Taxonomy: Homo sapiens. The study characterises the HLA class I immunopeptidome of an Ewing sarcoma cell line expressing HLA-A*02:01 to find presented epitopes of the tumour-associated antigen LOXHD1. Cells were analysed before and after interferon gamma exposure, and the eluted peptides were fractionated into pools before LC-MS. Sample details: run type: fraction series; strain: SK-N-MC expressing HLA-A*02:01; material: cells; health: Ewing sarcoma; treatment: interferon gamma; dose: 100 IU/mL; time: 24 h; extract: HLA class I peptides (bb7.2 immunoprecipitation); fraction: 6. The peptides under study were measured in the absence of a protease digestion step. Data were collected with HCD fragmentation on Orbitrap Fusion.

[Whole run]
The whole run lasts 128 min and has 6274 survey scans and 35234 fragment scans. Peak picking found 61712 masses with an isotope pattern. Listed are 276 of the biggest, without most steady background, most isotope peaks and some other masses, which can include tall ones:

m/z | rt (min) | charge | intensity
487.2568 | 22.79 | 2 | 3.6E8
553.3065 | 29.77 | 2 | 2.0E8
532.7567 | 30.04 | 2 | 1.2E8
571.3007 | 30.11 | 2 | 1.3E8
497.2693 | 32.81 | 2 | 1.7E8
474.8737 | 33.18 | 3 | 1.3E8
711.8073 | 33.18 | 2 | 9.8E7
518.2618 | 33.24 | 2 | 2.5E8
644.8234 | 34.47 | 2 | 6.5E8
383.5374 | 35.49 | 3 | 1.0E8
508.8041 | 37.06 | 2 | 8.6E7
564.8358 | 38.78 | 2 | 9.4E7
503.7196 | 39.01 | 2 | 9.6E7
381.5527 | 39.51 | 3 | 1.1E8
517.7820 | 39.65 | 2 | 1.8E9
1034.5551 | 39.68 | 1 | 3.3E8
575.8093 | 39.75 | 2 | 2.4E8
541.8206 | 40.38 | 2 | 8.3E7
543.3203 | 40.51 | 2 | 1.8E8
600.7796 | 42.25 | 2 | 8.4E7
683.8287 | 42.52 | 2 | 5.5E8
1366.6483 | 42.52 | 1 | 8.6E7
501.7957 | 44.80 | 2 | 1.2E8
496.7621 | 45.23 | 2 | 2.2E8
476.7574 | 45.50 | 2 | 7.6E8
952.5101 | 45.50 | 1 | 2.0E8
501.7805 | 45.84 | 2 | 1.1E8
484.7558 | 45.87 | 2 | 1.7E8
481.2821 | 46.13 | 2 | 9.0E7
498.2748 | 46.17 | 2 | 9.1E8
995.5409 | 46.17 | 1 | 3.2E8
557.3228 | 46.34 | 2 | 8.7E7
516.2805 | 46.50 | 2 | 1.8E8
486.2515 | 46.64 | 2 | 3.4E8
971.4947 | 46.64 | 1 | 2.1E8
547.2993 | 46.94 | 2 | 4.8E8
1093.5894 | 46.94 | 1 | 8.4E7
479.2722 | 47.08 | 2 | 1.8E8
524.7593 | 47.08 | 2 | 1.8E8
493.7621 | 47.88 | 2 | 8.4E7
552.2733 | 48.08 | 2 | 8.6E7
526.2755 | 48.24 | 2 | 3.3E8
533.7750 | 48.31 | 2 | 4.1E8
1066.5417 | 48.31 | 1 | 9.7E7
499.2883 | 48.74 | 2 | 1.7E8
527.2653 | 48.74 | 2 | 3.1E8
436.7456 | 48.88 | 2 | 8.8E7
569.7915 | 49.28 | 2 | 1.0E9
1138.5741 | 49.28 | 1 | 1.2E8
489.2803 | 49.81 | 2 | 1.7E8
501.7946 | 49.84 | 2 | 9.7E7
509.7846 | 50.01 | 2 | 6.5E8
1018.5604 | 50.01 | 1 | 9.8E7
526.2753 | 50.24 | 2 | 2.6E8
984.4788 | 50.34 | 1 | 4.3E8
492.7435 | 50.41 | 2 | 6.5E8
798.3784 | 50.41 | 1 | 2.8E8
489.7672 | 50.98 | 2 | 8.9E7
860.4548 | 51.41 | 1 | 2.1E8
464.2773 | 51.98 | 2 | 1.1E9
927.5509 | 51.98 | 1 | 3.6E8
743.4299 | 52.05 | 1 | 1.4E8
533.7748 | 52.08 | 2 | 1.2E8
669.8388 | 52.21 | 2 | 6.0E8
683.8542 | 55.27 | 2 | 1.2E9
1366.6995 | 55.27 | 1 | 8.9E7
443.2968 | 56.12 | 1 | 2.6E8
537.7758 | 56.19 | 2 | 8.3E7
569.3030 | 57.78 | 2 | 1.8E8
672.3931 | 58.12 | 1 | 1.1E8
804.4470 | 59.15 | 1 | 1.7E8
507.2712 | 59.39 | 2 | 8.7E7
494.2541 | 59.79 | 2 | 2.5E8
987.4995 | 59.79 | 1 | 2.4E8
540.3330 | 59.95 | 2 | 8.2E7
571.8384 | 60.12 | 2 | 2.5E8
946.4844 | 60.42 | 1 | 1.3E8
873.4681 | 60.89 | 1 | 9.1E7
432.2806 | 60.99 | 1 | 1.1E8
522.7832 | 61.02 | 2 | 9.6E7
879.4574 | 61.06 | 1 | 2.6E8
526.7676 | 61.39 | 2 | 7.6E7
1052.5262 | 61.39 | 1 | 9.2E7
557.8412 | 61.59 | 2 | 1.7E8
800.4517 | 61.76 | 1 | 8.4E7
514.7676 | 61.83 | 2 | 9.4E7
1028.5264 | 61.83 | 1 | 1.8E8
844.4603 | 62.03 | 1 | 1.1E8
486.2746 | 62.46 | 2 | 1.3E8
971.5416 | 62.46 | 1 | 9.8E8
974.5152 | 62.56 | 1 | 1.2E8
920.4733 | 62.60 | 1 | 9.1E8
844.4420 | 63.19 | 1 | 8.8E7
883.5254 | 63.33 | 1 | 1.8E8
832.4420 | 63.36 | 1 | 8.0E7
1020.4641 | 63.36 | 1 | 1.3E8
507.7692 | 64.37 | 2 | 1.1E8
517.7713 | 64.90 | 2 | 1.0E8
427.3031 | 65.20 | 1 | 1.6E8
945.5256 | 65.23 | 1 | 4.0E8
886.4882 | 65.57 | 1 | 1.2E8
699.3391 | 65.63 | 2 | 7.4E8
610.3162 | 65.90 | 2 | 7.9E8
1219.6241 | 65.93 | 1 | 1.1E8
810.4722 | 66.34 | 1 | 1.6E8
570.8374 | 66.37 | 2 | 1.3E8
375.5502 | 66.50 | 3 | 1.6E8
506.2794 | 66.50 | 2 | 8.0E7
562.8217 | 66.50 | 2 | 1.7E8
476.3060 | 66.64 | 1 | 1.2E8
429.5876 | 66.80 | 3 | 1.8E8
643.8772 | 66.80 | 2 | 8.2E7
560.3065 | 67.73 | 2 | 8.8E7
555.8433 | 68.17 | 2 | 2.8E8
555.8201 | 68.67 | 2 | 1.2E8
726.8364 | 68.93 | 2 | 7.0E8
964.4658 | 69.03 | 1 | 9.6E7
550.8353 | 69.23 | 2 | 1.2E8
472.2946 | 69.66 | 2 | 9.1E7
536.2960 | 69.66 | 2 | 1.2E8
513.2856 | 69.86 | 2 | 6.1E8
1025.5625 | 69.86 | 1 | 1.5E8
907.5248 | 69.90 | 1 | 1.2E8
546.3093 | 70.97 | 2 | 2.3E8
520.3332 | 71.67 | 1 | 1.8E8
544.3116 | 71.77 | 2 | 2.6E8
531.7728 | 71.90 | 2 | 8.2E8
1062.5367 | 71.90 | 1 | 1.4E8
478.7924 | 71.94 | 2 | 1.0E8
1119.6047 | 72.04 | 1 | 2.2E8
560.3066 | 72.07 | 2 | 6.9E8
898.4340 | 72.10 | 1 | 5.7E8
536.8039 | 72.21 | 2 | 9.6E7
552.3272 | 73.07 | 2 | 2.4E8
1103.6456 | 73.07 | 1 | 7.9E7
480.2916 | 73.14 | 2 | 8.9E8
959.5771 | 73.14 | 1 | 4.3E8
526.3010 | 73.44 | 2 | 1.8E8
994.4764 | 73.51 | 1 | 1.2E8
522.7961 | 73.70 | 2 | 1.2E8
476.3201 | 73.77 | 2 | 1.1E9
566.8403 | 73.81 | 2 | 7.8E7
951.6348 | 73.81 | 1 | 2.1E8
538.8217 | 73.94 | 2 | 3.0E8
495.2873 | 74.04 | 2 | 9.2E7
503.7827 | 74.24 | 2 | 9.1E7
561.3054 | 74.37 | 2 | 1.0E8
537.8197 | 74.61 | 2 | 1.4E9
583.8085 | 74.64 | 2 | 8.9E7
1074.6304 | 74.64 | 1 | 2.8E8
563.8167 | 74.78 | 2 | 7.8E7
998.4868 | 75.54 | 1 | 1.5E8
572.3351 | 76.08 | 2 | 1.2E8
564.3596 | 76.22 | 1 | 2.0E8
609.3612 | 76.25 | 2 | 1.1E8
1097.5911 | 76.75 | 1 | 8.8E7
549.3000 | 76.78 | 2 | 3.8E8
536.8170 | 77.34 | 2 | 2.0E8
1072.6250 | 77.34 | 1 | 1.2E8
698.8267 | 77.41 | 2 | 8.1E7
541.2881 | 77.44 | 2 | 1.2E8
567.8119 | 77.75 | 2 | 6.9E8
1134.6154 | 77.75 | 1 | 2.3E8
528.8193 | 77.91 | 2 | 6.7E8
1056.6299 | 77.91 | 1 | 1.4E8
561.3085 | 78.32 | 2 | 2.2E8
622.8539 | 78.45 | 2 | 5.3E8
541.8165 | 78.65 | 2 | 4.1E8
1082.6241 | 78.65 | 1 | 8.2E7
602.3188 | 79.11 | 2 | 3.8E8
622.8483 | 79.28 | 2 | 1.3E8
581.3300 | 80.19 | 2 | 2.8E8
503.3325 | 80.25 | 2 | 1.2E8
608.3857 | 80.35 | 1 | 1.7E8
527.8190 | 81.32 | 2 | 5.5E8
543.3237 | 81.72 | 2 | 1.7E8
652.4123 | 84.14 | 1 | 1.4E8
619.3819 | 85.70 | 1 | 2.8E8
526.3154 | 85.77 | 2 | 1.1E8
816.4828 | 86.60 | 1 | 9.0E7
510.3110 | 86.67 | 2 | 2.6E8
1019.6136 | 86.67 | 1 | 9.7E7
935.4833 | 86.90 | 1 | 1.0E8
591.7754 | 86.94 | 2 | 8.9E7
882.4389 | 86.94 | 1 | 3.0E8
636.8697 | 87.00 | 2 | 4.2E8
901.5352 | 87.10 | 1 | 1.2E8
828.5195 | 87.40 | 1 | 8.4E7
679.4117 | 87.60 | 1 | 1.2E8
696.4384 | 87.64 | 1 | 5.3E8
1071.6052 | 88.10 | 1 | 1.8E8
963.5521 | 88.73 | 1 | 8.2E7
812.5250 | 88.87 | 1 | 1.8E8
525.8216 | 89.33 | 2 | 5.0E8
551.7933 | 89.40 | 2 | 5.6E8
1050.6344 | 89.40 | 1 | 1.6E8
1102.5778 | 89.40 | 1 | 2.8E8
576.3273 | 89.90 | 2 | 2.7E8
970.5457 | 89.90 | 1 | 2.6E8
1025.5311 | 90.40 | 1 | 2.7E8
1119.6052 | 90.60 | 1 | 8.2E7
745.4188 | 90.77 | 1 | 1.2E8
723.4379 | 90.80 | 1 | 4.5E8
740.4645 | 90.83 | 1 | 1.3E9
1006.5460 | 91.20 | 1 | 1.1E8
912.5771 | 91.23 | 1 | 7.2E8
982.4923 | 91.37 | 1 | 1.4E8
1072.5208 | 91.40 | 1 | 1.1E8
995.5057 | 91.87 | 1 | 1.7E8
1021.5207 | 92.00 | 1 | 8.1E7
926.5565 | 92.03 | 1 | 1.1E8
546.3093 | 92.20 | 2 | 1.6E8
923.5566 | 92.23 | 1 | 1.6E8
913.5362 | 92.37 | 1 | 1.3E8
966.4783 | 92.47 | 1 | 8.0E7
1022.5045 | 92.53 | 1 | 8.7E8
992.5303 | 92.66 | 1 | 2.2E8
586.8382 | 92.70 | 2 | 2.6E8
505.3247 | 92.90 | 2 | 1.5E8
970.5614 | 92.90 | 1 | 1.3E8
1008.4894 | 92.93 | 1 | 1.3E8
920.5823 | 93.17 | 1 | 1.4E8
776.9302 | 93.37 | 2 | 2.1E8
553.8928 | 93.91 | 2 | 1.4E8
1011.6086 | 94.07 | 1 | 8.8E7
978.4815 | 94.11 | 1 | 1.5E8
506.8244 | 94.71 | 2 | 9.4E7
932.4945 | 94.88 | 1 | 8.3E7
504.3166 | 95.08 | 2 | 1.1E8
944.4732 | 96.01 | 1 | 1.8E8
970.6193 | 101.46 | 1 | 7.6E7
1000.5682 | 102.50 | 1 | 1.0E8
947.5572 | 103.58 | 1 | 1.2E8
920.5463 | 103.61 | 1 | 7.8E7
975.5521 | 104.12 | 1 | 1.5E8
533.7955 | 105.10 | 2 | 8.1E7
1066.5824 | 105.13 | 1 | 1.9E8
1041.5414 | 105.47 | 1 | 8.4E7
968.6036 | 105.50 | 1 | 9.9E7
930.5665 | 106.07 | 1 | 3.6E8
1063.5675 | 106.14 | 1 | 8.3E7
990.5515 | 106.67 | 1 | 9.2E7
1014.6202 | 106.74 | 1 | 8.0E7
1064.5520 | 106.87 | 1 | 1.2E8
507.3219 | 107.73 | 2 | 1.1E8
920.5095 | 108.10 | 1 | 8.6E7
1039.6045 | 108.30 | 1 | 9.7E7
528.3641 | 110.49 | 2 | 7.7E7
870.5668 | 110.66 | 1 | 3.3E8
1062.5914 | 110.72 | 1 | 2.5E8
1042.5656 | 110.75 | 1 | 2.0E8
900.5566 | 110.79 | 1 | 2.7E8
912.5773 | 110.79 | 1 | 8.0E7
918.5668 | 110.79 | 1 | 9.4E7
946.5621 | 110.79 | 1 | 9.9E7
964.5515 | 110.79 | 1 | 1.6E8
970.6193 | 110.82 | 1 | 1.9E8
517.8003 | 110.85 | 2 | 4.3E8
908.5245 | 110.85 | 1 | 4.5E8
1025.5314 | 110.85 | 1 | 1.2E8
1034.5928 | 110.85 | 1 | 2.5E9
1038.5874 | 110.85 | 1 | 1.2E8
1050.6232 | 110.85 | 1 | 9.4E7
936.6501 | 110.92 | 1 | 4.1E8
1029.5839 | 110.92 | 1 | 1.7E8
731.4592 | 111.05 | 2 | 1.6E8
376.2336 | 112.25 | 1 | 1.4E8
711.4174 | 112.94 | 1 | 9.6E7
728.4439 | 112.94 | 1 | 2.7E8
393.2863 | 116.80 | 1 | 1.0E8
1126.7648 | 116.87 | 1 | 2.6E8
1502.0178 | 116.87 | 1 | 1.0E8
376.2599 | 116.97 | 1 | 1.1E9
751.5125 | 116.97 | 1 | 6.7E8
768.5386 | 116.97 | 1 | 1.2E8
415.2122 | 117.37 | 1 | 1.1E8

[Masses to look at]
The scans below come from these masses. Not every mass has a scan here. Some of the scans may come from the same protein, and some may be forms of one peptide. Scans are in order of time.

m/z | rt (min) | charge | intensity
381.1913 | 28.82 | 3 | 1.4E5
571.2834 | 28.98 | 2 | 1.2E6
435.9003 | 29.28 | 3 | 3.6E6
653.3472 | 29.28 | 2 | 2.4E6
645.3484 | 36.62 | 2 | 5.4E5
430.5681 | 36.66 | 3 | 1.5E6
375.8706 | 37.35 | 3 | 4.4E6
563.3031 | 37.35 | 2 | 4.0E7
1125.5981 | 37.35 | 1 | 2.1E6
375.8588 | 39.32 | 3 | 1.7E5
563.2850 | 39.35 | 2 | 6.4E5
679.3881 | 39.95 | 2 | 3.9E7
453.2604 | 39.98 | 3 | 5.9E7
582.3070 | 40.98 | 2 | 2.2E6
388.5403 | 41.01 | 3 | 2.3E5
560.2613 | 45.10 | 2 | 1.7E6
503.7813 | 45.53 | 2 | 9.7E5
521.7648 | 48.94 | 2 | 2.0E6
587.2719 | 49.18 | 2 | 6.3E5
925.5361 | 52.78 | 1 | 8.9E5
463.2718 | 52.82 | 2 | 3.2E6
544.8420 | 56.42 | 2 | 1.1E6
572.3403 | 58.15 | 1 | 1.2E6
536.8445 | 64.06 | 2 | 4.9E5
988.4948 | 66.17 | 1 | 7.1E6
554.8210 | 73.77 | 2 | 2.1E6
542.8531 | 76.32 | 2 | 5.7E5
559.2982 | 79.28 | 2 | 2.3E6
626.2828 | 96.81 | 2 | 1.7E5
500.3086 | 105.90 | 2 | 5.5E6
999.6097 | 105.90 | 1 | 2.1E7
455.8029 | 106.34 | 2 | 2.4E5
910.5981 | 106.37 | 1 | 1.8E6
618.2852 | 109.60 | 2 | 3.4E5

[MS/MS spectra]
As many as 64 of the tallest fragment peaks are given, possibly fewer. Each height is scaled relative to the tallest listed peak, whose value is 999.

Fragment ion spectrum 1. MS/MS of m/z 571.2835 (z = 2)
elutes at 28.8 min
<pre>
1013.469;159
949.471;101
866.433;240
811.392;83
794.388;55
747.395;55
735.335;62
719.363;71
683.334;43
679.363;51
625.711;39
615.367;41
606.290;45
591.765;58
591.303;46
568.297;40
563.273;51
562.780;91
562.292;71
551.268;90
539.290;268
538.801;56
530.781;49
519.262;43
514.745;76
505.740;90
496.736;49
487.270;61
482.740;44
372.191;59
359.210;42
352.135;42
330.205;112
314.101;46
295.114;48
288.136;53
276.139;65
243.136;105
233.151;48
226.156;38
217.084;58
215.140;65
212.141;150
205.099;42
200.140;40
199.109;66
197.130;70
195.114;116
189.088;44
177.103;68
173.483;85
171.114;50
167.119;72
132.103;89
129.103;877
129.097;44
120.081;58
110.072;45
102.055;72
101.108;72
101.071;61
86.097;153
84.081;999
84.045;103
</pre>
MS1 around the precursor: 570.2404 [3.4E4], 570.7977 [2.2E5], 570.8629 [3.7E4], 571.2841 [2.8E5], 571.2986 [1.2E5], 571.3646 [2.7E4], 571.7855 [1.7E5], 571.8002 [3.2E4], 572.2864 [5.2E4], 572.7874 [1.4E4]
Sequence: KM[Oxidation]FGAKDSEL - near certain
Explained peaks:
132.103  y1
591.303  y5
719.363  y7
866.433  y8
1013.469  y9
276.139  b2
551.268  b5
679.363  b6
794.388  b7
505.740  b9(2+)
243.136  y2-H2O
949.471  y9-CH4SO
212.141  b2-CH4SO
359.210  b3-CH4SO
487.270  b5-CH4SO
615.367  b6-CH4SO
496.736  b9-H2O(2+)
101.108  a1
539.290  prec-CH4SO(2+)
352.135  internal M[Oxidation]FG
372.191  internal GAKD
84.045  imm(E-H2O)
84.081  imm(K-NH3)
86.097  imm(L/I)
102.055  imm(E)
120.081  imm(F)

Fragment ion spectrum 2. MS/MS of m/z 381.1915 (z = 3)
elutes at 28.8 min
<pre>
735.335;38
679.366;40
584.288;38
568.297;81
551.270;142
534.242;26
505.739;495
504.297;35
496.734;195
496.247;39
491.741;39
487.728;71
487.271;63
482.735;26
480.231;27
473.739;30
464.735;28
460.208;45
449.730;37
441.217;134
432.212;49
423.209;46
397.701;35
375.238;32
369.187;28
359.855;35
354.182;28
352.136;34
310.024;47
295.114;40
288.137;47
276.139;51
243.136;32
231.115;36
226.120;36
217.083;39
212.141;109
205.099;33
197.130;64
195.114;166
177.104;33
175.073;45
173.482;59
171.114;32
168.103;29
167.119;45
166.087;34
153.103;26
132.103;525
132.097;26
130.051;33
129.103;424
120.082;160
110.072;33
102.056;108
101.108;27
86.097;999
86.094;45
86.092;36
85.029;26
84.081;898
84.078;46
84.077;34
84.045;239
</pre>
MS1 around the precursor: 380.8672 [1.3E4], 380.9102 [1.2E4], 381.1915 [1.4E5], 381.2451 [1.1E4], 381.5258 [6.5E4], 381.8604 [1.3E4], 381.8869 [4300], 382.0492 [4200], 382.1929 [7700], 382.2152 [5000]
Same neutral mass as scan 1, in a different charge state and at about the same time. The peaks in common include scan 1's b2, b5, b6, b9(2+) and y1.
Sequence: KM[Oxidation]FGAKDSEL - near certain
Explained peaks:
132.103  y1
276.139  b2
423.209  b3
480.231  b4
551.270  b5
679.366  b6
397.701  b7(2+)
441.217  b8(2+)
505.739  b9(2+)
243.136  y2-H2O
212.141  b2-CH4SO
487.271  b5-CH4SO
534.242  b5-NH3
432.212  b8-H2O(2+)
496.734  b9-H2O(2+)
101.108  a1
177.104  internal FG-CO
205.099  internal FG
217.083  internal SE
295.114  internal M[Oxidation]F
352.136  internal M[Oxidation]FG
460.208  internal KDSE
84.045  imm(E-H2O)
84.081  imm(K-NH3)
86.097  imm(L/I)
102.056  imm(E)
120.082  imm(F)

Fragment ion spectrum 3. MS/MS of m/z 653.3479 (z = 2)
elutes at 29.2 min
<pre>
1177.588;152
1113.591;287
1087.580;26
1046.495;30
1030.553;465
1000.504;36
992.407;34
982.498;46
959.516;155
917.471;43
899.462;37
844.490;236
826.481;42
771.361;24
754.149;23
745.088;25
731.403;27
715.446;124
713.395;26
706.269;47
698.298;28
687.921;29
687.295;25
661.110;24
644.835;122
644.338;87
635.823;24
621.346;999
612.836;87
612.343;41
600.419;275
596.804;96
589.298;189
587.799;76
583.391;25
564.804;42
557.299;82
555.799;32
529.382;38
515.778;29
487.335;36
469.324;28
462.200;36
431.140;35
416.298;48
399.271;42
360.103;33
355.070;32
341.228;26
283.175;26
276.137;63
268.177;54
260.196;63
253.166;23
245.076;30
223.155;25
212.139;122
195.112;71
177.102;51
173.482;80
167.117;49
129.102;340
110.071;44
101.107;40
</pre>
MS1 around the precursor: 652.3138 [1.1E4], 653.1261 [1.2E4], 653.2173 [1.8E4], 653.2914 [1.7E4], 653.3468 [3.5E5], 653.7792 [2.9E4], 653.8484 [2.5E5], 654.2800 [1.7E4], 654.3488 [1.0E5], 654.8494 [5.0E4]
Sequence: KM[Oxidation]ADEDALRKI - near certain
Explained peaks:
260.196  y2
416.298  y3
529.382  y4
600.419  y5
715.446  y6
844.490  y7
959.516  y8
1030.553  y9
515.778  y9(2+)
1177.588  y10
589.298  y10(2+)
276.137  b2
462.200  b4
706.269  b6
1046.495  b9
587.799  b10(2+)
399.271  y3-NH3
583.391  y5-NH3
826.481  y7-H2O
1113.591  y10-CH4SO
557.299  y10-CH4SO(2+)
212.139  b2-CH4SO
283.175  b3-CH4SO
982.498  b9-CH4SO
101.107  a1
621.346  prec-CH4SO(2+)
644.338  prec-H2O(2+)
644.835  prec-NH3(2+)
245.076  internal DE
341.228  internal ALR
360.103  internal DED
431.140  internal ADED
469.324  internal ALRK

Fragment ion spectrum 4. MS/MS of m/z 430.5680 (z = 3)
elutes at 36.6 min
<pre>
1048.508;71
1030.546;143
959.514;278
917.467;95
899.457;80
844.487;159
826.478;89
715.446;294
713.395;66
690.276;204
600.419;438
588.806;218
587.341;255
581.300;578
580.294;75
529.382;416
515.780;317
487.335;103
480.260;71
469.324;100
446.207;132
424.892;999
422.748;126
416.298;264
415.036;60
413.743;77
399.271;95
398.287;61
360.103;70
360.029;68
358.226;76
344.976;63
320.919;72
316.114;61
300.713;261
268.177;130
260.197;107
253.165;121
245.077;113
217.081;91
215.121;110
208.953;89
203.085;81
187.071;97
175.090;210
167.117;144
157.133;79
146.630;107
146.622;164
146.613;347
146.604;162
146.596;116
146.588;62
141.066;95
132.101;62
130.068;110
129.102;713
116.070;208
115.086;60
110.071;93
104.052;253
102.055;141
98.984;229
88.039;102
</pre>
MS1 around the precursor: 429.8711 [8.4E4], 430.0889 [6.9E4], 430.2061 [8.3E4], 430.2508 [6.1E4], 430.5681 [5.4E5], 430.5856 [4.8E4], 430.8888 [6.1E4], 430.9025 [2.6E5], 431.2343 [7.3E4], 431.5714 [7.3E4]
Against scan 3, the neutral mass is about 16.00 Da lighter. Shared peaks include that scan's y3, y4, y5, y6, y7, y8, y9 and y9(2+). Shifted by that mass, divided by the ion's charge: that scan's b4 to 446.207, b6 to 690.276, y10(2+) to 581.300.
Sequence: KMADEDALRKI - near certain
Explained peaks:
132.101  y1
260.197  y2
416.298  y3
529.382  y4
600.419  y5
300.713  y5(2+)
715.446  y6
358.226  y6(2+)
844.487  y7
422.748  y7(2+)
959.514  y8
480.260  y8(2+)
1030.546  y9
515.780  y9(2+)
581.300  y10(2+)
446.207  b4
690.276  b6
398.287  y3-H2O
399.271  y3-NH3
826.478  y7-H2O
413.743  y7-H2O(2+)
424.892  prec-NH3(3+)
175.090  internal MA-CO
187.071  internal AD
203.085  internal MA
217.081  internal DE-CO
245.077  internal DE
316.114  internal ADE
360.103  internal DED
469.324  internal ALRK
88.039  imm(D)
102.055  imm(E)
104.052  imm(M)

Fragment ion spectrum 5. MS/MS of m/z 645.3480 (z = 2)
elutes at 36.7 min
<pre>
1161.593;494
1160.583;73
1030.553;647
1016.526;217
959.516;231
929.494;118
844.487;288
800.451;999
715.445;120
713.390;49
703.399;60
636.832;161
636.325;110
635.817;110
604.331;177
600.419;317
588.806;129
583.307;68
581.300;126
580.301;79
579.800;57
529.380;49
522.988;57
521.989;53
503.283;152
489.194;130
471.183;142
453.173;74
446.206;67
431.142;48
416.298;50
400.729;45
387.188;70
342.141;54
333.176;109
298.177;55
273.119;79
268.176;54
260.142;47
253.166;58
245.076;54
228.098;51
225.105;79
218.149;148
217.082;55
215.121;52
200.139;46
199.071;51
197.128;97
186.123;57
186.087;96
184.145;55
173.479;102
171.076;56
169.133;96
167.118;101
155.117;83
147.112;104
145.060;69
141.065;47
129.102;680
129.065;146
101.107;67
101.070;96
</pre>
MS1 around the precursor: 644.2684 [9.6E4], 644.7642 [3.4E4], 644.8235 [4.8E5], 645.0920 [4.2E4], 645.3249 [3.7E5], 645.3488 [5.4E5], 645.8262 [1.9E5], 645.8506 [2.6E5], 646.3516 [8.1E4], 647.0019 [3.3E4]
Same neutral mass as scan 4, in a different charge state and at about the same time. The peaks in common include that scan's y3, y4, y5, y6, y7, y8, y9 and y10(2+).
Sequence: KMADEDALRKI - near certain
Explained peaks:
416.298  y3
529.380  y4
600.419  y5
715.445  y6
844.487  y7
959.516  y8
1030.553  y9
1161.593  y10
581.300  y10(2+)
260.142  b2
446.206  b4
579.800  b10(2+)
101.107  a1
636.832  prec-NH3(2+)
431.142  internal ADED
580.301  b10(2+)+i

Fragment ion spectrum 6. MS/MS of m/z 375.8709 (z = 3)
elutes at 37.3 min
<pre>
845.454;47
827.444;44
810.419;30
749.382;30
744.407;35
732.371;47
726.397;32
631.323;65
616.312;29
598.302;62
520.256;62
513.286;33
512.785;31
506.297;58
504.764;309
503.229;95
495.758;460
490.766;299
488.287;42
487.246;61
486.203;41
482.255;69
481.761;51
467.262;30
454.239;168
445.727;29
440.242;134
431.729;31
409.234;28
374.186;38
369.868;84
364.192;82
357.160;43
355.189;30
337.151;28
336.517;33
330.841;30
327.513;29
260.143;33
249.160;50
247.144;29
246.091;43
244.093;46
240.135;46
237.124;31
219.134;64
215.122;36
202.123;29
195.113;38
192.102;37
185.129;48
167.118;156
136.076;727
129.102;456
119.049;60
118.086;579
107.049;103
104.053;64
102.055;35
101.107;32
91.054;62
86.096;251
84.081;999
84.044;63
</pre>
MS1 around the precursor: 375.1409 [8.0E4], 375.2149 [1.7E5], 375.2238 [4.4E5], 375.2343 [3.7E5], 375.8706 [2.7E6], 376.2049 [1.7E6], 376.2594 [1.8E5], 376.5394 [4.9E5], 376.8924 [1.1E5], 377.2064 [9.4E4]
Sequence: KMNEKLYTV - near certain
Explained peaks:
118.086  y1
219.134  y2
260.143  b2
374.186  b3
503.229  b4
631.323  b5
744.407  b6
454.239  b7(2+)
504.764  b8(2+)
357.160  b3-NH3
486.203  b4-NH3
726.397  b6-H2O
445.727  b7-NH3(2+)
495.758  b8-H2O(2+)
101.107  a1
369.868  prec-H2O(3+)
244.093  internal NE
246.091  internal MN
506.297  internal KLYT
84.044  imm(E-H2O)
84.081  imm(K-NH3)
86.096  imm(L/I)
102.055  imm(E)
104.053  imm(M)
136.076  imm(Y)

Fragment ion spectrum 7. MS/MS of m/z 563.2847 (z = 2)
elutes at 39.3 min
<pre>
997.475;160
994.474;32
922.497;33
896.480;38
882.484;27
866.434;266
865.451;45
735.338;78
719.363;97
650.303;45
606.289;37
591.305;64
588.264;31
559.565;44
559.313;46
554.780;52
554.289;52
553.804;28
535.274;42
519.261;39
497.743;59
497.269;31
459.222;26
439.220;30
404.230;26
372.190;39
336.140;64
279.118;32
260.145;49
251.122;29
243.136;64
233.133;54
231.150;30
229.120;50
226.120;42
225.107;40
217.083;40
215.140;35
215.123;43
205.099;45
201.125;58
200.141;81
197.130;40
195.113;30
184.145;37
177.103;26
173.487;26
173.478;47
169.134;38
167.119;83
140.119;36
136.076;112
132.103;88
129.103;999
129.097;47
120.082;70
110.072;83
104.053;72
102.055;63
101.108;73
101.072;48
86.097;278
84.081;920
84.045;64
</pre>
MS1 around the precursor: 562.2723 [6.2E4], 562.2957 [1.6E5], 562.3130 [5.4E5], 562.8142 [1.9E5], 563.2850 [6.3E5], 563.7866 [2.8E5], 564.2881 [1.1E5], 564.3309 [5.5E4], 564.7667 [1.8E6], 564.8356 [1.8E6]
Compared with scan 1, this peptide measures about 16.00 Da lighter. Recurring here: that scan's y1, y5, y7 and y8. Shifted by that mass, divided by the ion's charge: scan 1's b2 to 260.145, b5 to 535.274, b9(2+) to 497.743, y9 to 997.475.
Sequence: KMFGAKDSEL - near certain
Explained peaks:
132.103  y1
591.305  y5
719.363  y7
866.434  y8
997.475  y9
260.145  b2
535.274  b5
994.474  b9
497.743  b9(2+)
243.136  y2-H2O
101.108  a1
554.289  prec-H2O(2+)
554.780  prec-NH3(2+)
336.140  internal MFG
372.190  internal GAKD
404.230  internal FGAK
84.045  imm(E-H2O)
84.081  imm(K-NH3)
86.097  imm(L/I)
102.055  imm(E)
104.053  imm(M)
120.082  imm(F)

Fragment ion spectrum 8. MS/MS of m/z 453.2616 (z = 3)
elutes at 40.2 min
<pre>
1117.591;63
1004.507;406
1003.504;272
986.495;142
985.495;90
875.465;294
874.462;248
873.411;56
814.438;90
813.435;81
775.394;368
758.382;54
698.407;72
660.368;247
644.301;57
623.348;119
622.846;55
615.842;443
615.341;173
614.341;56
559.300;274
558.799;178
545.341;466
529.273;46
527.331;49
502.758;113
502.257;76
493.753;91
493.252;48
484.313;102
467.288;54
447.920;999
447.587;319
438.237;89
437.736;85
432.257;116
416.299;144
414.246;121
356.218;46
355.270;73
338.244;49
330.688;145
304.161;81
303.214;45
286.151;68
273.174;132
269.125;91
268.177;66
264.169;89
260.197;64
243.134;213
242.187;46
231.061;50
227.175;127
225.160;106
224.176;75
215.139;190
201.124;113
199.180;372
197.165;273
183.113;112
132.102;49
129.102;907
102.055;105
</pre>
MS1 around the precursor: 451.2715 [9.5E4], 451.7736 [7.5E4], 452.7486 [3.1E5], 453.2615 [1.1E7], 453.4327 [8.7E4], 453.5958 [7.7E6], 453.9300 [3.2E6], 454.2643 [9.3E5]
Sequence: KLIEVDDERKL - near certain
Explained peaks:
132.102  y1
260.197  y2
416.299  y3
545.341  y4
273.174  y4(2+)
660.368  y5
330.688  y5(2+)
775.394  y6
874.462  y7
437.736  y7(2+)
1003.504  y8
502.257  y8(2+)
558.799  y9(2+)
615.341  y10(2+)
242.187  b2
355.270  b3
484.313  b4
698.407  b6
813.435  b7
527.331  y4-H2O
264.169  y4-H2O(2+)
985.495  y8-H2O
493.252  y8-H2O(2+)
224.176  b2-H2O
225.160  b2-NH3
338.244  b3-NH3
467.288  b4-NH3
447.587  prec-NH3(3+)
199.180  internal LI-CO
215.139  internal IE-CO
227.175  internal LI
231.061  internal DD
243.134  internal IE
286.151  internal ER
356.218  internal LIE
414.246  internal ERK
529.273  internal DERK
102.055  imm(E)
438.237  y7(2+)+i

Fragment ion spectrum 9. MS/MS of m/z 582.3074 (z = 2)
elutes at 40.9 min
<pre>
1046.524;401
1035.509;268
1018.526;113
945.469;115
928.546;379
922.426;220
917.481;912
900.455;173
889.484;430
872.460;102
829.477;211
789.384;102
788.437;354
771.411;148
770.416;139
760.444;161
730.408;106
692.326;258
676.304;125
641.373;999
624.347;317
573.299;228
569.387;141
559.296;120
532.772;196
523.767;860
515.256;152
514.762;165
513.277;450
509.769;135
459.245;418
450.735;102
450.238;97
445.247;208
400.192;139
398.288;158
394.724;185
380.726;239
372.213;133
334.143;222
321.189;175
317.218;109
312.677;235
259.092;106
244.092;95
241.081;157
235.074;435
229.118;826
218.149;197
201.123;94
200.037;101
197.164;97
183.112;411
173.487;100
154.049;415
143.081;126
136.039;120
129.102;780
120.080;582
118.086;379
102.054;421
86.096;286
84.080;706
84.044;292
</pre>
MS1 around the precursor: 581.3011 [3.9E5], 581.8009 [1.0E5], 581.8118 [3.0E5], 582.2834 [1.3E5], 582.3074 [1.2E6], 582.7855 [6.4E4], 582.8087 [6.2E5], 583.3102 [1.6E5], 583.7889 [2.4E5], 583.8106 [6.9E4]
Sequence: KLRQDFEEV - near certain
Explained peaks:
118.086  y1
922.426  y7
1035.509  y8
398.288  b3
641.373  b5
321.189  b5(2+)
788.437  b6
394.724  b6(2+)
917.481  b7
459.245  b7(2+)
1046.524  b8
523.767  b8(2+)
229.118  y2-H2O
624.347  b5-NH3
312.677  b5-NH3(2+)
771.411  b6-NH3
900.455  b7-NH3
450.238  b7-H2O(2+)
450.735  b7-NH3(2+)
514.762  b8-H2O(2+)
515.256  b8-NH3(2+)
760.444  a6
889.484  a7
1018.526  a8
573.299  prec-H2O(2+)
241.081  internal EE-H2O
244.092  internal QD
259.092  internal EE
400.192  internal RQD
513.277  internal LRQD
84.044  imm(E-H2O)
84.080  imm(K-NH3)
86.096  imm(L/I)
102.054  imm(E)
120.080  imm(F)
Probable co-eluting peptide: SM[Oxidation]VVQDGIVKA/2 at m/z 581.81, with y2 218.149, b2 235.074, y3 317.218, b3 334.143, y7 730.408, y8 829.477, y9 928.546, b9 945.469

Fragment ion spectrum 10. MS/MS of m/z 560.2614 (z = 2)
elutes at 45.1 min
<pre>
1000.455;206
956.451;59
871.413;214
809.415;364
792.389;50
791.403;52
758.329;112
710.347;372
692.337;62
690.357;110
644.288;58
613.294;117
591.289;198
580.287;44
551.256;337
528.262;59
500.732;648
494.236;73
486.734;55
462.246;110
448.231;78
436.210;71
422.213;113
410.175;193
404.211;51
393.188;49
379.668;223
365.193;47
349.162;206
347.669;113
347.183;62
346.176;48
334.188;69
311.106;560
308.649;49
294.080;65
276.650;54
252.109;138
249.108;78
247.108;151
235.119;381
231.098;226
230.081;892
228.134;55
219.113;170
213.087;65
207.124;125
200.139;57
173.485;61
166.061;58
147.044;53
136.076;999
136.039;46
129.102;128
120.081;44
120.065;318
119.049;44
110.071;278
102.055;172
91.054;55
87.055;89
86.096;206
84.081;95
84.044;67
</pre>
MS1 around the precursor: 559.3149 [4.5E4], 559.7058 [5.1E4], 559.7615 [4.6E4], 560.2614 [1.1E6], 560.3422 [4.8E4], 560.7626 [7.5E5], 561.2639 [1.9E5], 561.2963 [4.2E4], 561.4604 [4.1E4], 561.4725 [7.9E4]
Sequence: YM[Oxidation]VPHNLET - near certain
Explained peaks:
120.065  y1
249.108  y2
613.294  y5
710.347  y6
809.415  y7
956.451  y8
311.106  b2
410.175  b3
644.288  b5
758.329  b6
379.668  b6(2+)
871.413  b7
436.210  b7(2+)
1000.455  b8
500.732  b8(2+)
102.055  y1-H2O
231.098  y2-H2O
692.337  y6-H2O
791.403  y7-H2O
792.389  y7-NH3
247.108  b2-CH4SO
346.176  b3-CH4SO
580.287  b5-CH4SO
528.262  prec-CH4SO(2+)
551.256  prec-H2O(2+)
200.139  internal NL-CO
207.124  internal PH-CO
228.134  internal NL
235.119  internal PH
252.109  internal HN
334.188  internal VPH
349.162  internal PHN
365.193  internal HNL
448.231  internal VPHN
462.246  internal PHNL
494.236  internal HNLE
591.289  internal PHNLE
84.044  imm(E-H2O)
86.096  imm(L/I)
87.055  imm(N)
110.071  imm(H)
136.076  imm(Y)

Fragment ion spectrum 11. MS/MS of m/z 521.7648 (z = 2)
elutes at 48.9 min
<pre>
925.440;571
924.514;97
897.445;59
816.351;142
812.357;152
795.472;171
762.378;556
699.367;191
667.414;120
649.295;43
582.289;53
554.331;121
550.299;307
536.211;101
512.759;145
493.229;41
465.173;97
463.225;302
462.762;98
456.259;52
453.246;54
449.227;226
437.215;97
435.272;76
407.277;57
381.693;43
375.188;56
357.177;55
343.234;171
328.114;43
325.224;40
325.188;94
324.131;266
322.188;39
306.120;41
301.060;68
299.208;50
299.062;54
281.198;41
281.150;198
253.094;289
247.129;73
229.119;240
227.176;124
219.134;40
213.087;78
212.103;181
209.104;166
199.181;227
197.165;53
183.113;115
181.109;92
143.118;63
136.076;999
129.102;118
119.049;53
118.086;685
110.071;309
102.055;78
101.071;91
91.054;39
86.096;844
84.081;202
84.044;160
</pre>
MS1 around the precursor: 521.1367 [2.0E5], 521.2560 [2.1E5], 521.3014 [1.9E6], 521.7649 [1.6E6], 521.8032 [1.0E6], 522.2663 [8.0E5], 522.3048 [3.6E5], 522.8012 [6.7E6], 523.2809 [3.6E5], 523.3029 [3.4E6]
Sequence: LLAHDPDYV - near certain
Explained peaks:
118.086  y1
281.150  y2
493.229  y4
816.351  y7
227.176  b2
435.272  b4
550.299  b5
762.378  b7
381.693  b7(2+)
925.440  b8
463.225  b8(2+)
199.181  a2
407.277  a4
897.445  a8
512.759  prec-H2O(2+)
181.109  internal AH-CO
209.104  internal AH
213.087  internal DP
253.094  internal HD
322.188  internal LAH
324.131  internal AHD
328.114  internal DPD
437.215  internal LAHD
465.173  internal HDPD
86.096  imm(L/I)
110.071  imm(H)
136.076  imm(Y)
Probable co-eluting peptide: KTLPNIQEV/2 at m/z 521.30, with y2 247.129, b3 343.234, y3 375.188, b5 554.331, b6 667.414, y6 699.367, b7 795.472, b8 924.514

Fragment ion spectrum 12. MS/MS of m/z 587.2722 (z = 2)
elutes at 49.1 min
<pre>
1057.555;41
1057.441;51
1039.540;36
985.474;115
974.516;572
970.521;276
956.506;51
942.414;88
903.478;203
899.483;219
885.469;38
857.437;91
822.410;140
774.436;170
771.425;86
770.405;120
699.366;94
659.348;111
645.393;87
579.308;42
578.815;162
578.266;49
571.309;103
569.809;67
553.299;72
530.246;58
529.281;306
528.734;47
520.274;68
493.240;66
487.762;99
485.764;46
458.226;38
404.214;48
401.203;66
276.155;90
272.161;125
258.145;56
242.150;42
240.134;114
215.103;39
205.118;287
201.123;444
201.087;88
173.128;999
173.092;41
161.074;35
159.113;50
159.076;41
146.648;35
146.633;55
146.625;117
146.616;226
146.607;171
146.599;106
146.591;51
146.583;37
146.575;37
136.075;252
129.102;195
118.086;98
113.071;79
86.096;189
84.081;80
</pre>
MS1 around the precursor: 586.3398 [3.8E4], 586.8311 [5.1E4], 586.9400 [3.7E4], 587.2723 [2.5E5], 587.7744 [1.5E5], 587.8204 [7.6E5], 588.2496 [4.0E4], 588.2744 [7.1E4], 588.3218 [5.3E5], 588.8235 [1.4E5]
Sequence: GMYYGRDVNV - very likely
Explained peaks:
118.086  y1
659.348  y6
822.410  y7
985.474  y8
493.240  y8(2+)
942.414  b8
528.734  b9(2+)
215.103  y2-NH3
161.074  a2
578.266  prec-H2O(2+)
136.075  imm(Y)
Probable co-eluting peptide: SLAEEKLQASV/2 at m/z 587.82, with b2 201.123, y2 205.118, b3 272.161, y3 276.155, b4 401.203, y4 404.214, b5 530.246, y6 645.393, b7 771.425, y7 774.436, b8 899.483, y8 903.478, b9 970.521, y9 974.516, b10 1057.555

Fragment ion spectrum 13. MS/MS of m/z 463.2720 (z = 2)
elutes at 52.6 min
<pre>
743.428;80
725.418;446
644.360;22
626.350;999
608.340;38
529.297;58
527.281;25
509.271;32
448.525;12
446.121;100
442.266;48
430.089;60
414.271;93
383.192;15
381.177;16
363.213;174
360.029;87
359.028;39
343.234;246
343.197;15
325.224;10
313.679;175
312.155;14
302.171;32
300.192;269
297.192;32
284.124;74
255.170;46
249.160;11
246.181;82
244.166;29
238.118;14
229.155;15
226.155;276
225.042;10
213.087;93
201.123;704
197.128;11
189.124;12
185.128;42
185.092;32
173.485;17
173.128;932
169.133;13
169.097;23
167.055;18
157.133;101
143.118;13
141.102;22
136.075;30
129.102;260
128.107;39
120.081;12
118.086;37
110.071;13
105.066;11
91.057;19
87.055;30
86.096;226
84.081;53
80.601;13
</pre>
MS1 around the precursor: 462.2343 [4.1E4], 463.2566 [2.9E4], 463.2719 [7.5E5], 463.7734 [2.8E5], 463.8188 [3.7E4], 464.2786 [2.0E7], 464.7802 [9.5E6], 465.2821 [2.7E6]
Sequence: SIVPDAPKV - near certain
Explained peaks:
118.086  y1
246.181  y2
343.234  y3
414.271  y4
529.297  y5
626.350  y6
313.679  y6(2+)
725.418  y7
363.213  y7(2+)
201.123  b2
300.192  b3
229.155  y2-NH3
325.224  y3-H2O
608.340  y6-H2O
173.128  a2
141.102  internal AP-CO
169.097  internal AP
169.133  internal VP-CO
185.092  internal PD-CO
197.128  internal VP
213.087  internal PD
226.155  internal PK
284.124  internal PDA
297.192  internal APK
312.155  internal VPD
381.177  internal PDAP
383.192  internal VPDA
509.271  internal PDAPK
84.081  imm(K-NH3)
86.096  imm(L/I)

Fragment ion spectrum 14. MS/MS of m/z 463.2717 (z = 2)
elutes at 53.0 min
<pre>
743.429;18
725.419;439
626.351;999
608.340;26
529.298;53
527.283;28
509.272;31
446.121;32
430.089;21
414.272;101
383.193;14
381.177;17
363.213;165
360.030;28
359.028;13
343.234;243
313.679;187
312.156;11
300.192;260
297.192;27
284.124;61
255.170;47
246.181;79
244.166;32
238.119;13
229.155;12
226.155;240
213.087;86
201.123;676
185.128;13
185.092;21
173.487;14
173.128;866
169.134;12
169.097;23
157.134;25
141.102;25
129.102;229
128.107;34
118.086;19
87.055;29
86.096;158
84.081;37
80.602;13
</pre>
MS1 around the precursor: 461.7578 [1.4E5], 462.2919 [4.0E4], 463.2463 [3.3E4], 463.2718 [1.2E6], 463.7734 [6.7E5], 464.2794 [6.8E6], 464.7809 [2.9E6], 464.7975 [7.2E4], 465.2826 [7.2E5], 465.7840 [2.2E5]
The same precursor as scan 13 and at about the same time. Recurring here: that scan's y2, y3, y4, y5, y6, y6(2+), y7 and y7(2+).
Sequence: SIVPDAPKV - near certain
Explained peaks:
118.086  y1
246.181  y2
343.234  y3
414.272  y4
529.298  y5
626.351  y6
313.679  y6(2+)
725.419  y7
363.213  y7(2+)
201.123  b2
300.192  b3
229.155  y2-NH3
608.340  y6-H2O
173.128  a2
141.102  internal AP-CO
169.097  internal AP
185.092  internal PD-CO
213.087  internal PD
226.155  internal PK
284.124  internal PDA
297.192  internal APK
312.156  internal VPD
381.177  internal PDAP
383.193  internal VPDA
509.272  internal PDAPK
84.081  imm(K-NH3)
86.096  imm(L/I)

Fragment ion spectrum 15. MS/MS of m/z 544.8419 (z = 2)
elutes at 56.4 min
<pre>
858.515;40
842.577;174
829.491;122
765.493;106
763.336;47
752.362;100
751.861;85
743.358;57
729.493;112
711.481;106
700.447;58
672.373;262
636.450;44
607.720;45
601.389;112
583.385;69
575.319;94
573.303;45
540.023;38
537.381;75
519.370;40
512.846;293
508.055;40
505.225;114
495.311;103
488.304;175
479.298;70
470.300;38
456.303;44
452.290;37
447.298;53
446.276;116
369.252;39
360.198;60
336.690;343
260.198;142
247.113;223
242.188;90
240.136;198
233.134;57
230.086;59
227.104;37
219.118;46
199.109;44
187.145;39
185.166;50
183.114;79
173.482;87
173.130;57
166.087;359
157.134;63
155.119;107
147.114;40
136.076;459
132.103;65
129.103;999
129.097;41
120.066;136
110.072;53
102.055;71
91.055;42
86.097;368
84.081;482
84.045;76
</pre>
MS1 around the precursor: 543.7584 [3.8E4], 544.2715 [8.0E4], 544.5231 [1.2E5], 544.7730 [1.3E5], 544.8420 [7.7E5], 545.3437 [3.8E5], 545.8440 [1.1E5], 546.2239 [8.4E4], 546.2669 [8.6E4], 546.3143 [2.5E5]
Sequence: VM[Oxidation]LKLVEKL - near certain
Explained peaks:
132.103  y1
260.198  y2
729.493  y6
842.577  y7
495.311  y8(2+)
247.113  b2
360.198  b3
700.447  b6
829.491  b7
479.298  b8(2+)
242.188  y2-H2O
470.300  y4-H2O
583.385  y5-H2O
711.481  y6-H2O
183.114  b2-CH4SO
537.381  b5-CH4SO
636.450  b6-CH4SO
765.493  b7-CH4SO
219.118  a2
512.846  prec-CH4SO(2+)
84.045  imm(E-H2O)
84.081  imm(K-NH3)
86.097  imm(L/I)
102.055  imm(E)

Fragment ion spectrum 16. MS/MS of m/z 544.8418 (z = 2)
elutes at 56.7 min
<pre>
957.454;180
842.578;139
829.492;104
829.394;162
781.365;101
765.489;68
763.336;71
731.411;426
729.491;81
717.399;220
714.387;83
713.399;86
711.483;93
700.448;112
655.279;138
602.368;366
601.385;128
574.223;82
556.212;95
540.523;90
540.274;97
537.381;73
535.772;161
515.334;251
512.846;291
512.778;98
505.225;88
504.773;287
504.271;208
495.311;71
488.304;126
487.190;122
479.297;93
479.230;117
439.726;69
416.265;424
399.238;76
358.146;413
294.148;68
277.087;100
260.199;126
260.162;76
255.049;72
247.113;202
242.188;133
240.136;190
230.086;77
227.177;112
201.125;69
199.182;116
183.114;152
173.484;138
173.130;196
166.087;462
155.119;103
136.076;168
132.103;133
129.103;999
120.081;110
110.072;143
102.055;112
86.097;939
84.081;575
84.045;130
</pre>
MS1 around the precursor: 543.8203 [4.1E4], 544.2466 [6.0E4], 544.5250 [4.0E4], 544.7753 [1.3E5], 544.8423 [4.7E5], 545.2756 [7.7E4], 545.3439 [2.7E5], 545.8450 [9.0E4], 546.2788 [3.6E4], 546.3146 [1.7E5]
Same precursor as scan 15 and at about the same time. The peaks in common include scan 15's b6, b7, b8(2+), y1, y2, y6, y7 and y8(2+).
Sequence: VM[Oxidation]LKLVEKL - near certain
Explained peaks:
132.103  y1
260.199  y2
729.491  y6
842.578  y7
495.311  y8(2+)
247.113  b2
601.385  b5
700.448  b6
829.492  b7
479.297  b8(2+)
242.188  y2-H2O
711.483  y6-H2O
183.114  b2-CH4SO
537.381  b5-CH4SO
765.489  b7-CH4SO
512.846  prec-CH4SO(2+)
84.045  imm(E-H2O)
84.081  imm(K-NH3)
86.097  imm(L/I)
102.055  imm(E)

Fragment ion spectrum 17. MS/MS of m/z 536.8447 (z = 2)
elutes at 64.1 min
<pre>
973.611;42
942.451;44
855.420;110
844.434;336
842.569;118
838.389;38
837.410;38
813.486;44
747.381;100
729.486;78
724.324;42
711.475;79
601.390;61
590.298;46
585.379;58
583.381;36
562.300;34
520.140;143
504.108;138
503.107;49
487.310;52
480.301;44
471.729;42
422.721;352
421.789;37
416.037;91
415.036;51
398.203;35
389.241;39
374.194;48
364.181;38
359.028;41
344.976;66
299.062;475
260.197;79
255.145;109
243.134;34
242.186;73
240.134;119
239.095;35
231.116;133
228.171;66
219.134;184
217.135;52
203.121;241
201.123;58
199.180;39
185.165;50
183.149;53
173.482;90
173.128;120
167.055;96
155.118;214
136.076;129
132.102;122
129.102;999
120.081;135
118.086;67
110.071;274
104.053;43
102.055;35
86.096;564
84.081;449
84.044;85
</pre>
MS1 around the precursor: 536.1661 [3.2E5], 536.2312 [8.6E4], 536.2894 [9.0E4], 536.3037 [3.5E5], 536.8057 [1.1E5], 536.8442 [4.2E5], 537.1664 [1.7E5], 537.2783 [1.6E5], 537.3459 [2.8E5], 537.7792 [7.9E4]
Against scan 16, this peptide measures about 15.99 Da lighter. The peaks in common include that scan's y1, y2, y6 and y7. Moved by the same mass, divided by the ion's charge: that scan's b2 to 231.116, b5 to 585.379, b7 to 813.486, y8(2+) to 487.310.
Sequence: VMLKLVEKL - near certain
Explained peaks:
132.102  y1
260.197  y2
389.241  y3
601.390  y5
729.486  y6
842.569  y7
421.789  y7(2+)
973.611  y8
487.310  y8(2+)
231.116  b2
585.379  b5
813.486  b7
242.186  y2-H2O
583.381  y5-H2O
711.475  y6-H2O
203.121  a2
84.044  imm(E-H2O)
84.081  imm(K-NH3)
86.096  imm(L/I)
102.055  imm(E)
104.053  imm(M)

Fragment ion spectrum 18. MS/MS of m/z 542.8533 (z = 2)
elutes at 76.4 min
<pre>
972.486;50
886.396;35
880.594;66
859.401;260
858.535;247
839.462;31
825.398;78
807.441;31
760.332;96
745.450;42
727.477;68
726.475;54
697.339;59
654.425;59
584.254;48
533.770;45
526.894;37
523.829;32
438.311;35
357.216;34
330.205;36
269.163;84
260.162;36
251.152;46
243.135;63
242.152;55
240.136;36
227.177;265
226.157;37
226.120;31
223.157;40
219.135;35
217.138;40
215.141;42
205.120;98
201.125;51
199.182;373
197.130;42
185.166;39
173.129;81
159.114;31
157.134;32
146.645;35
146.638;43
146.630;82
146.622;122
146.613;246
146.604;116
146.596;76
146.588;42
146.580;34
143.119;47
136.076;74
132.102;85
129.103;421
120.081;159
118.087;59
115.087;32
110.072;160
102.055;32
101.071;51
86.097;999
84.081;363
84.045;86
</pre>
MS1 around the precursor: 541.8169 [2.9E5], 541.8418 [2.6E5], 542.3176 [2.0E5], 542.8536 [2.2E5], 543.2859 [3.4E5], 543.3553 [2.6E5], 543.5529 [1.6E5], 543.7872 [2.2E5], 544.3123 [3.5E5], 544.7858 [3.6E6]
Sequence: unidentified

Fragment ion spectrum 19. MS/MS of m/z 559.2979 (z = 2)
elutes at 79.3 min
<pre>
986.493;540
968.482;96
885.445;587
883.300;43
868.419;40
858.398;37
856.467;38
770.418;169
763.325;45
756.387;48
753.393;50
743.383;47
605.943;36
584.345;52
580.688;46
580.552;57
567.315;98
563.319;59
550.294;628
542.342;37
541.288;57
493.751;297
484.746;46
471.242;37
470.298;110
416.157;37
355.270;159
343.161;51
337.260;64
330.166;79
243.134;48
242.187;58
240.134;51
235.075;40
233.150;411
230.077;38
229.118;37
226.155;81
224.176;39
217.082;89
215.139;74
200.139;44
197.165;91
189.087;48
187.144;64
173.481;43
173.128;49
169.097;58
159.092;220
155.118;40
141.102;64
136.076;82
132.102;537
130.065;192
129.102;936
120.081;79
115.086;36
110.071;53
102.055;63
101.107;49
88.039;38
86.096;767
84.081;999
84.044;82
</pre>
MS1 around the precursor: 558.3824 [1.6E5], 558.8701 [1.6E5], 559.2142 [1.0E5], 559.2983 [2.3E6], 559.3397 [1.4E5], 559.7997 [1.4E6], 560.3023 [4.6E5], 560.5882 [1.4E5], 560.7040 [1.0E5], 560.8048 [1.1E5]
Sequence: KLLDNWDTL - near certain
Explained peaks:
132.102  y1
233.150  y2
763.325  y6
242.187  b2
355.270  b3
470.298  b4
584.345  b5
770.418  b6
885.445  b7
986.493  b8
493.751  b8(2+)
215.139  y2-H2O
330.166  y3-H2O
858.398  y7-H2O
224.176  b2-H2O
337.260  b3-H2O
567.315  b5-NH3
753.393  b6-NH3
868.419  b7-NH3
968.482  b8-H2O
484.746  b8-H2O(2+)
101.107  a1
550.294  prec-H2O(2+)
189.087  internal DT-CO
217.082  internal DT
229.118  internal LD
230.077  internal DN
343.161  internal LDN
416.157  internal DNW
84.081  imm(K-NH3)
86.096  imm(L/I)
88.039  imm(D)
159.092  imm(W)

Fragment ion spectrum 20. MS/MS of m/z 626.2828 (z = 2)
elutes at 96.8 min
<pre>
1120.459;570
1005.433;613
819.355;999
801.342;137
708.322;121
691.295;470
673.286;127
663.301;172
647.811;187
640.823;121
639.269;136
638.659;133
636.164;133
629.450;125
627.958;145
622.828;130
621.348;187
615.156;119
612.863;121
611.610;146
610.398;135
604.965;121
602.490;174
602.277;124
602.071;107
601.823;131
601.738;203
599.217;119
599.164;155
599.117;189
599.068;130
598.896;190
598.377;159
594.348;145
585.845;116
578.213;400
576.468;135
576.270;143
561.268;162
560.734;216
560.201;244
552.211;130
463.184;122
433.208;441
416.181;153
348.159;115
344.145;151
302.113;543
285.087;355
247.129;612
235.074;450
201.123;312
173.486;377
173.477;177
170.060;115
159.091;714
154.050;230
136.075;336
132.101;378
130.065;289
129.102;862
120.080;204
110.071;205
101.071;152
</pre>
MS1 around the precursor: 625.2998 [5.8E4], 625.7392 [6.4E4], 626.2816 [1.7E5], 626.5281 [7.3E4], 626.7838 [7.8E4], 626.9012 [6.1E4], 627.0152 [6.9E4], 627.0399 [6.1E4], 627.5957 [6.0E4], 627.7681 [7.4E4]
Sequence: SM[Oxidation]IDDLQWDI - near certain
Explained peaks:
132.101  y1
247.129  y2
433.208  y3
561.268  y4
235.074  b2
348.159  b3
463.184  b4
578.213  b5
691.295  b6
819.355  b7
1005.433  b8
1120.459  b9
560.201  b5-H2O
673.286  b6-H2O
801.342  b7-H2O
663.301  a6
302.113  internal WD
344.145  internal IDD
101.071  imm(Q)
159.091  imm(W)

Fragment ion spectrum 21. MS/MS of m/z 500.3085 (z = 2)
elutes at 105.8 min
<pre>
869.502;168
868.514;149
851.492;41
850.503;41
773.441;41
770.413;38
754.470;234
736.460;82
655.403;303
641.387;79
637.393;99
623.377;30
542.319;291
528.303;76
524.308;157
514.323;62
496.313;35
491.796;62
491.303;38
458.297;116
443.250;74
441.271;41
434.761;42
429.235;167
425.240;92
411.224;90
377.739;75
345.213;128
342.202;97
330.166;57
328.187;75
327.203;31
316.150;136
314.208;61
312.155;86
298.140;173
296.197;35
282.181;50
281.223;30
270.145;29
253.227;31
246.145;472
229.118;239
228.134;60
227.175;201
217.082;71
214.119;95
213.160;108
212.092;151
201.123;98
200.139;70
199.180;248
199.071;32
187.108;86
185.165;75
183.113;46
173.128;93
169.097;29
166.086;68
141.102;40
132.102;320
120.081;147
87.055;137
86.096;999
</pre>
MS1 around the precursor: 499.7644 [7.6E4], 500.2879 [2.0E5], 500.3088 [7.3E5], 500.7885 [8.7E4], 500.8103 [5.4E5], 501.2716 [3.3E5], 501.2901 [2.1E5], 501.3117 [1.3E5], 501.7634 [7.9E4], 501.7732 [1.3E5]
Sequence: LLDTVLVNL - very likely / ISEVLLVNL - long shot
Explained peaks, assuming the first:
132.102  y1
246.145  y2
345.213  y3
458.297  y4
773.441  y7
227.175  b2
342.202  b3
443.250  b4
542.319  b5
655.403  b6
754.470  b7
868.514  b8
228.134  y2-H2O
229.118  y2-NH3
327.203  y3-H2O
328.187  y3-NH3
441.271  y4-NH3
641.387  y6-NH3
869.502  y8-NH3
425.240  b4-H2O
524.308  b5-H2O
637.393  b6-H2O
736.460  b7-H2O
850.503  b8-H2O
851.492  b8-NH3
199.180  a2
314.208  a3
514.323  a5
491.303  prec-H2O(2+)
491.796  prec-NH3(2+)
173.128  internal TV-CO
183.113  internal TV-H2O
185.165  internal VL-CO
199.071  internal DT-H2O
201.123  internal TV
213.160  internal VL
214.119  internal VN
217.082  internal DT
298.140  internal DTV-H2O
312.155  internal LDT-H2O
316.150  internal DTV
330.166  internal LDT
429.235  internal LDTV
86.096  imm(L/I)
87.055  imm(N)

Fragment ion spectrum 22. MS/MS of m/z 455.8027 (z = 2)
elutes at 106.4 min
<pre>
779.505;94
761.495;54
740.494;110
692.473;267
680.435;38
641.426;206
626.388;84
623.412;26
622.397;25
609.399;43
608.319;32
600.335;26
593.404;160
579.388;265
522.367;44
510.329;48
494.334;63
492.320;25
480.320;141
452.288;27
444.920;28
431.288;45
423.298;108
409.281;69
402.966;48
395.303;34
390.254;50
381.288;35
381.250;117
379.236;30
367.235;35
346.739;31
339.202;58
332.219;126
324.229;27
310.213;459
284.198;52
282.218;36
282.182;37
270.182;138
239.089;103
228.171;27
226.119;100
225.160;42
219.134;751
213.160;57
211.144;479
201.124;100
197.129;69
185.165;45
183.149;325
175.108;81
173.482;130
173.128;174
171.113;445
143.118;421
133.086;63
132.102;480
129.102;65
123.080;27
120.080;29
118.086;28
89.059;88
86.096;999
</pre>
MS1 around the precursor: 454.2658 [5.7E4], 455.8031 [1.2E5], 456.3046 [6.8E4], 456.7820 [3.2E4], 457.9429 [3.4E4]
Sequence: AVVPIVISL - near certain
Explained peaks:
132.102  y1
219.134  y2
332.219  y3
431.288  y4
641.426  y6
740.494  y7
171.113  b2
270.182  b3
367.235  b4
480.320  b5
579.388  b6
692.473  b7
779.505  b8
201.124  y2-H2O
623.412  y6-H2O
761.495  b8-H2O
143.118  a2
183.149  internal PI-CO
185.165  internal IV-CO
197.129  internal VP
211.144  internal PI
213.160  internal IV
310.213  internal VPI
409.281  internal VVPI
423.298  internal PIVI
510.329  internal PIVIS
86.096  imm(L/I)
Probable co-eluting peptide: GLIPQLIGV/2 at m/z 455.29, with y1 118.086, y2 175.108, b3 284.198, b4 381.250, b6 622.397, y6 626.388

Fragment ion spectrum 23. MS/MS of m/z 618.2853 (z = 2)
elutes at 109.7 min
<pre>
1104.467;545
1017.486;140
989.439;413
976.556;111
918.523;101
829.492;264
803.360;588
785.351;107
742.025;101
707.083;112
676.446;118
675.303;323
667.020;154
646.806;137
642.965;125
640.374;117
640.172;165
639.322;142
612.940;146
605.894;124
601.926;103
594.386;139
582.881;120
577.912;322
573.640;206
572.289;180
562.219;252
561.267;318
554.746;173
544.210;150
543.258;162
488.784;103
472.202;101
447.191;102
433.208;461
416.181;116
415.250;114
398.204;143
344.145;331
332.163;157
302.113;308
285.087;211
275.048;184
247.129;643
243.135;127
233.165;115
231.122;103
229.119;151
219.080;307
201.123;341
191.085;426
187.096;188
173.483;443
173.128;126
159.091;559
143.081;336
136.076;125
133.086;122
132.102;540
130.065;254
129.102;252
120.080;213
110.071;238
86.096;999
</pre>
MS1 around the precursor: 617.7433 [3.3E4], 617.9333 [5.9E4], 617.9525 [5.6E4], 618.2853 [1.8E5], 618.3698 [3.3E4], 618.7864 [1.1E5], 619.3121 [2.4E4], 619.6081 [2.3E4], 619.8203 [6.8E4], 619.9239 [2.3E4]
Compared with scan 20, the neutral mass is about 15.99 Da lighter. Recurring here: that scan's y1, y2, y3 and y4. Shifted by that mass: that scan's b2 to 219.080, b3 to 332.163, b4 to 447.191, b5 to 562.219, b6 to 675.303.
Sequence: SMIDDLQWDI - near certain
Explained peaks:
132.102  y1
247.129  y2
433.208  y3
561.267  y4
1017.486  y8
219.080  b2
332.163  b3
447.191  b4
562.219  b5
675.303  b6
803.360  b7
989.439  b8
1104.467  b9
229.119  y2-H2O
543.258  y4-H2O
544.210  b5-H2O
785.351  b7-H2O
191.085  a2
302.113  internal WD
344.145  internal IDD
472.202  internal DDLQ
86.096  imm(L/I)
159.091  imm(W)

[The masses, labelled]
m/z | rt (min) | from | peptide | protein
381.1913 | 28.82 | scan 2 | KM[Oxidation]FGAKDSEL | PDS5B
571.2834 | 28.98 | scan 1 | KM[Oxidation]FGAKDSEL | PDS5B
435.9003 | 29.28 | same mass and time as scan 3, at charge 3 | KM[Oxidation]ADEDALRKI | RNF20
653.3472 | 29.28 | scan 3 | KM[Oxidation]ADEDALRKI | RNF20
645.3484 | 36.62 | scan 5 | KMADEDALRKI | RNF20
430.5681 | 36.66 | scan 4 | KMADEDALRKI | RNF20
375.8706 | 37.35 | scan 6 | KMNEKLYTV | PDS5B
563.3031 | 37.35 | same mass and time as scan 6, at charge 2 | KMNEKLYTV | PDS5B
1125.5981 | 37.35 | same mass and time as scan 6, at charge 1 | KMNEKLYTV | PDS5B
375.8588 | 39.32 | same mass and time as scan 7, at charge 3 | KMFGAKDSEL | PDS5B
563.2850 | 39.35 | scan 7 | KMFGAKDSEL | PDS5B
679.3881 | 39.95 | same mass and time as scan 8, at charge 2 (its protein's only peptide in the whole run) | KLIEVDDERKL | RPS6 (rests on one peptide)
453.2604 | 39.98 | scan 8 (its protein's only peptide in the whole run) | KLIEVDDERKL | RPS6 (rests on one peptide)
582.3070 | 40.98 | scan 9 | KLRQDFEEV | RNF20
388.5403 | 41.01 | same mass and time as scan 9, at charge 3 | KLRQDFEEV | RNF20
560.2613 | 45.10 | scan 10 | YM[Oxidation]VPHNLET | PDS5B
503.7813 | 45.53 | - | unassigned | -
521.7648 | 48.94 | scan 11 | LLAHDPDYV | PDS5B
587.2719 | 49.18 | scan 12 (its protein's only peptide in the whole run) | GMYYGRDVNV | RIOX2 (rests on one peptide)
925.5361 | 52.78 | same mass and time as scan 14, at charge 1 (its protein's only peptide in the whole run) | SIVPDAPKV | HMCN1 (rests on one peptide)
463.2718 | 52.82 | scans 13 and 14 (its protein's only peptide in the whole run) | SIVPDAPKV | HMCN1 (rests on one peptide)
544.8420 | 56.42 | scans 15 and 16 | VM[Oxidation]LKLVEKL | FERMT2
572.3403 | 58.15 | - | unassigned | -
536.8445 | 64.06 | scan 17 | VMLKLVEKL | FERMT2
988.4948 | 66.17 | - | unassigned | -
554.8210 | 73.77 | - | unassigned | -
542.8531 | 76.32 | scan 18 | unassigned | -
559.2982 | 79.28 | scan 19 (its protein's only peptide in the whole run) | KLLDNWDTL | APOA1 of Bos taurus, a contaminant (rests on one peptide)
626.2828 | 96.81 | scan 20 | SM[Oxidation]IDDLQWDI | RNF20
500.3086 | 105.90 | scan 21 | LLDTVLVNL | PDS5B
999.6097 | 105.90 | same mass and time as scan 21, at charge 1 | LLDTVLVNL | PDS5B
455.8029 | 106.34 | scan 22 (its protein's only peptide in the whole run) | AVVPIVISL | CACFD1 (rests on one peptide)
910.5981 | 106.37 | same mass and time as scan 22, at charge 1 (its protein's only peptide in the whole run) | AVVPIVISL | CACFD1 (rests on one peptide)
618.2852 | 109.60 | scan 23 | SMIDDLQWDI | RNF20

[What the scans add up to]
- Scans 1, 2, 6, 7, 10, 11 and 21: 5 peptides of Sister chromatid cohesion protein PDS5 homolog B (PDS5B, Q9NTI5). These scans cover residues 195-203, 298-307, 462-470, 998-1006 and 1060-1068 of its 1447 residues.
- Scans 3, 4, 5, 9, 20 and 23: 3 peptides of E3 ubiquitin-protein ligase BRE1A (RNF20, Q5VTR2). These scans cover residues 269-278, 348-356 and 694-704 of its 975 residues.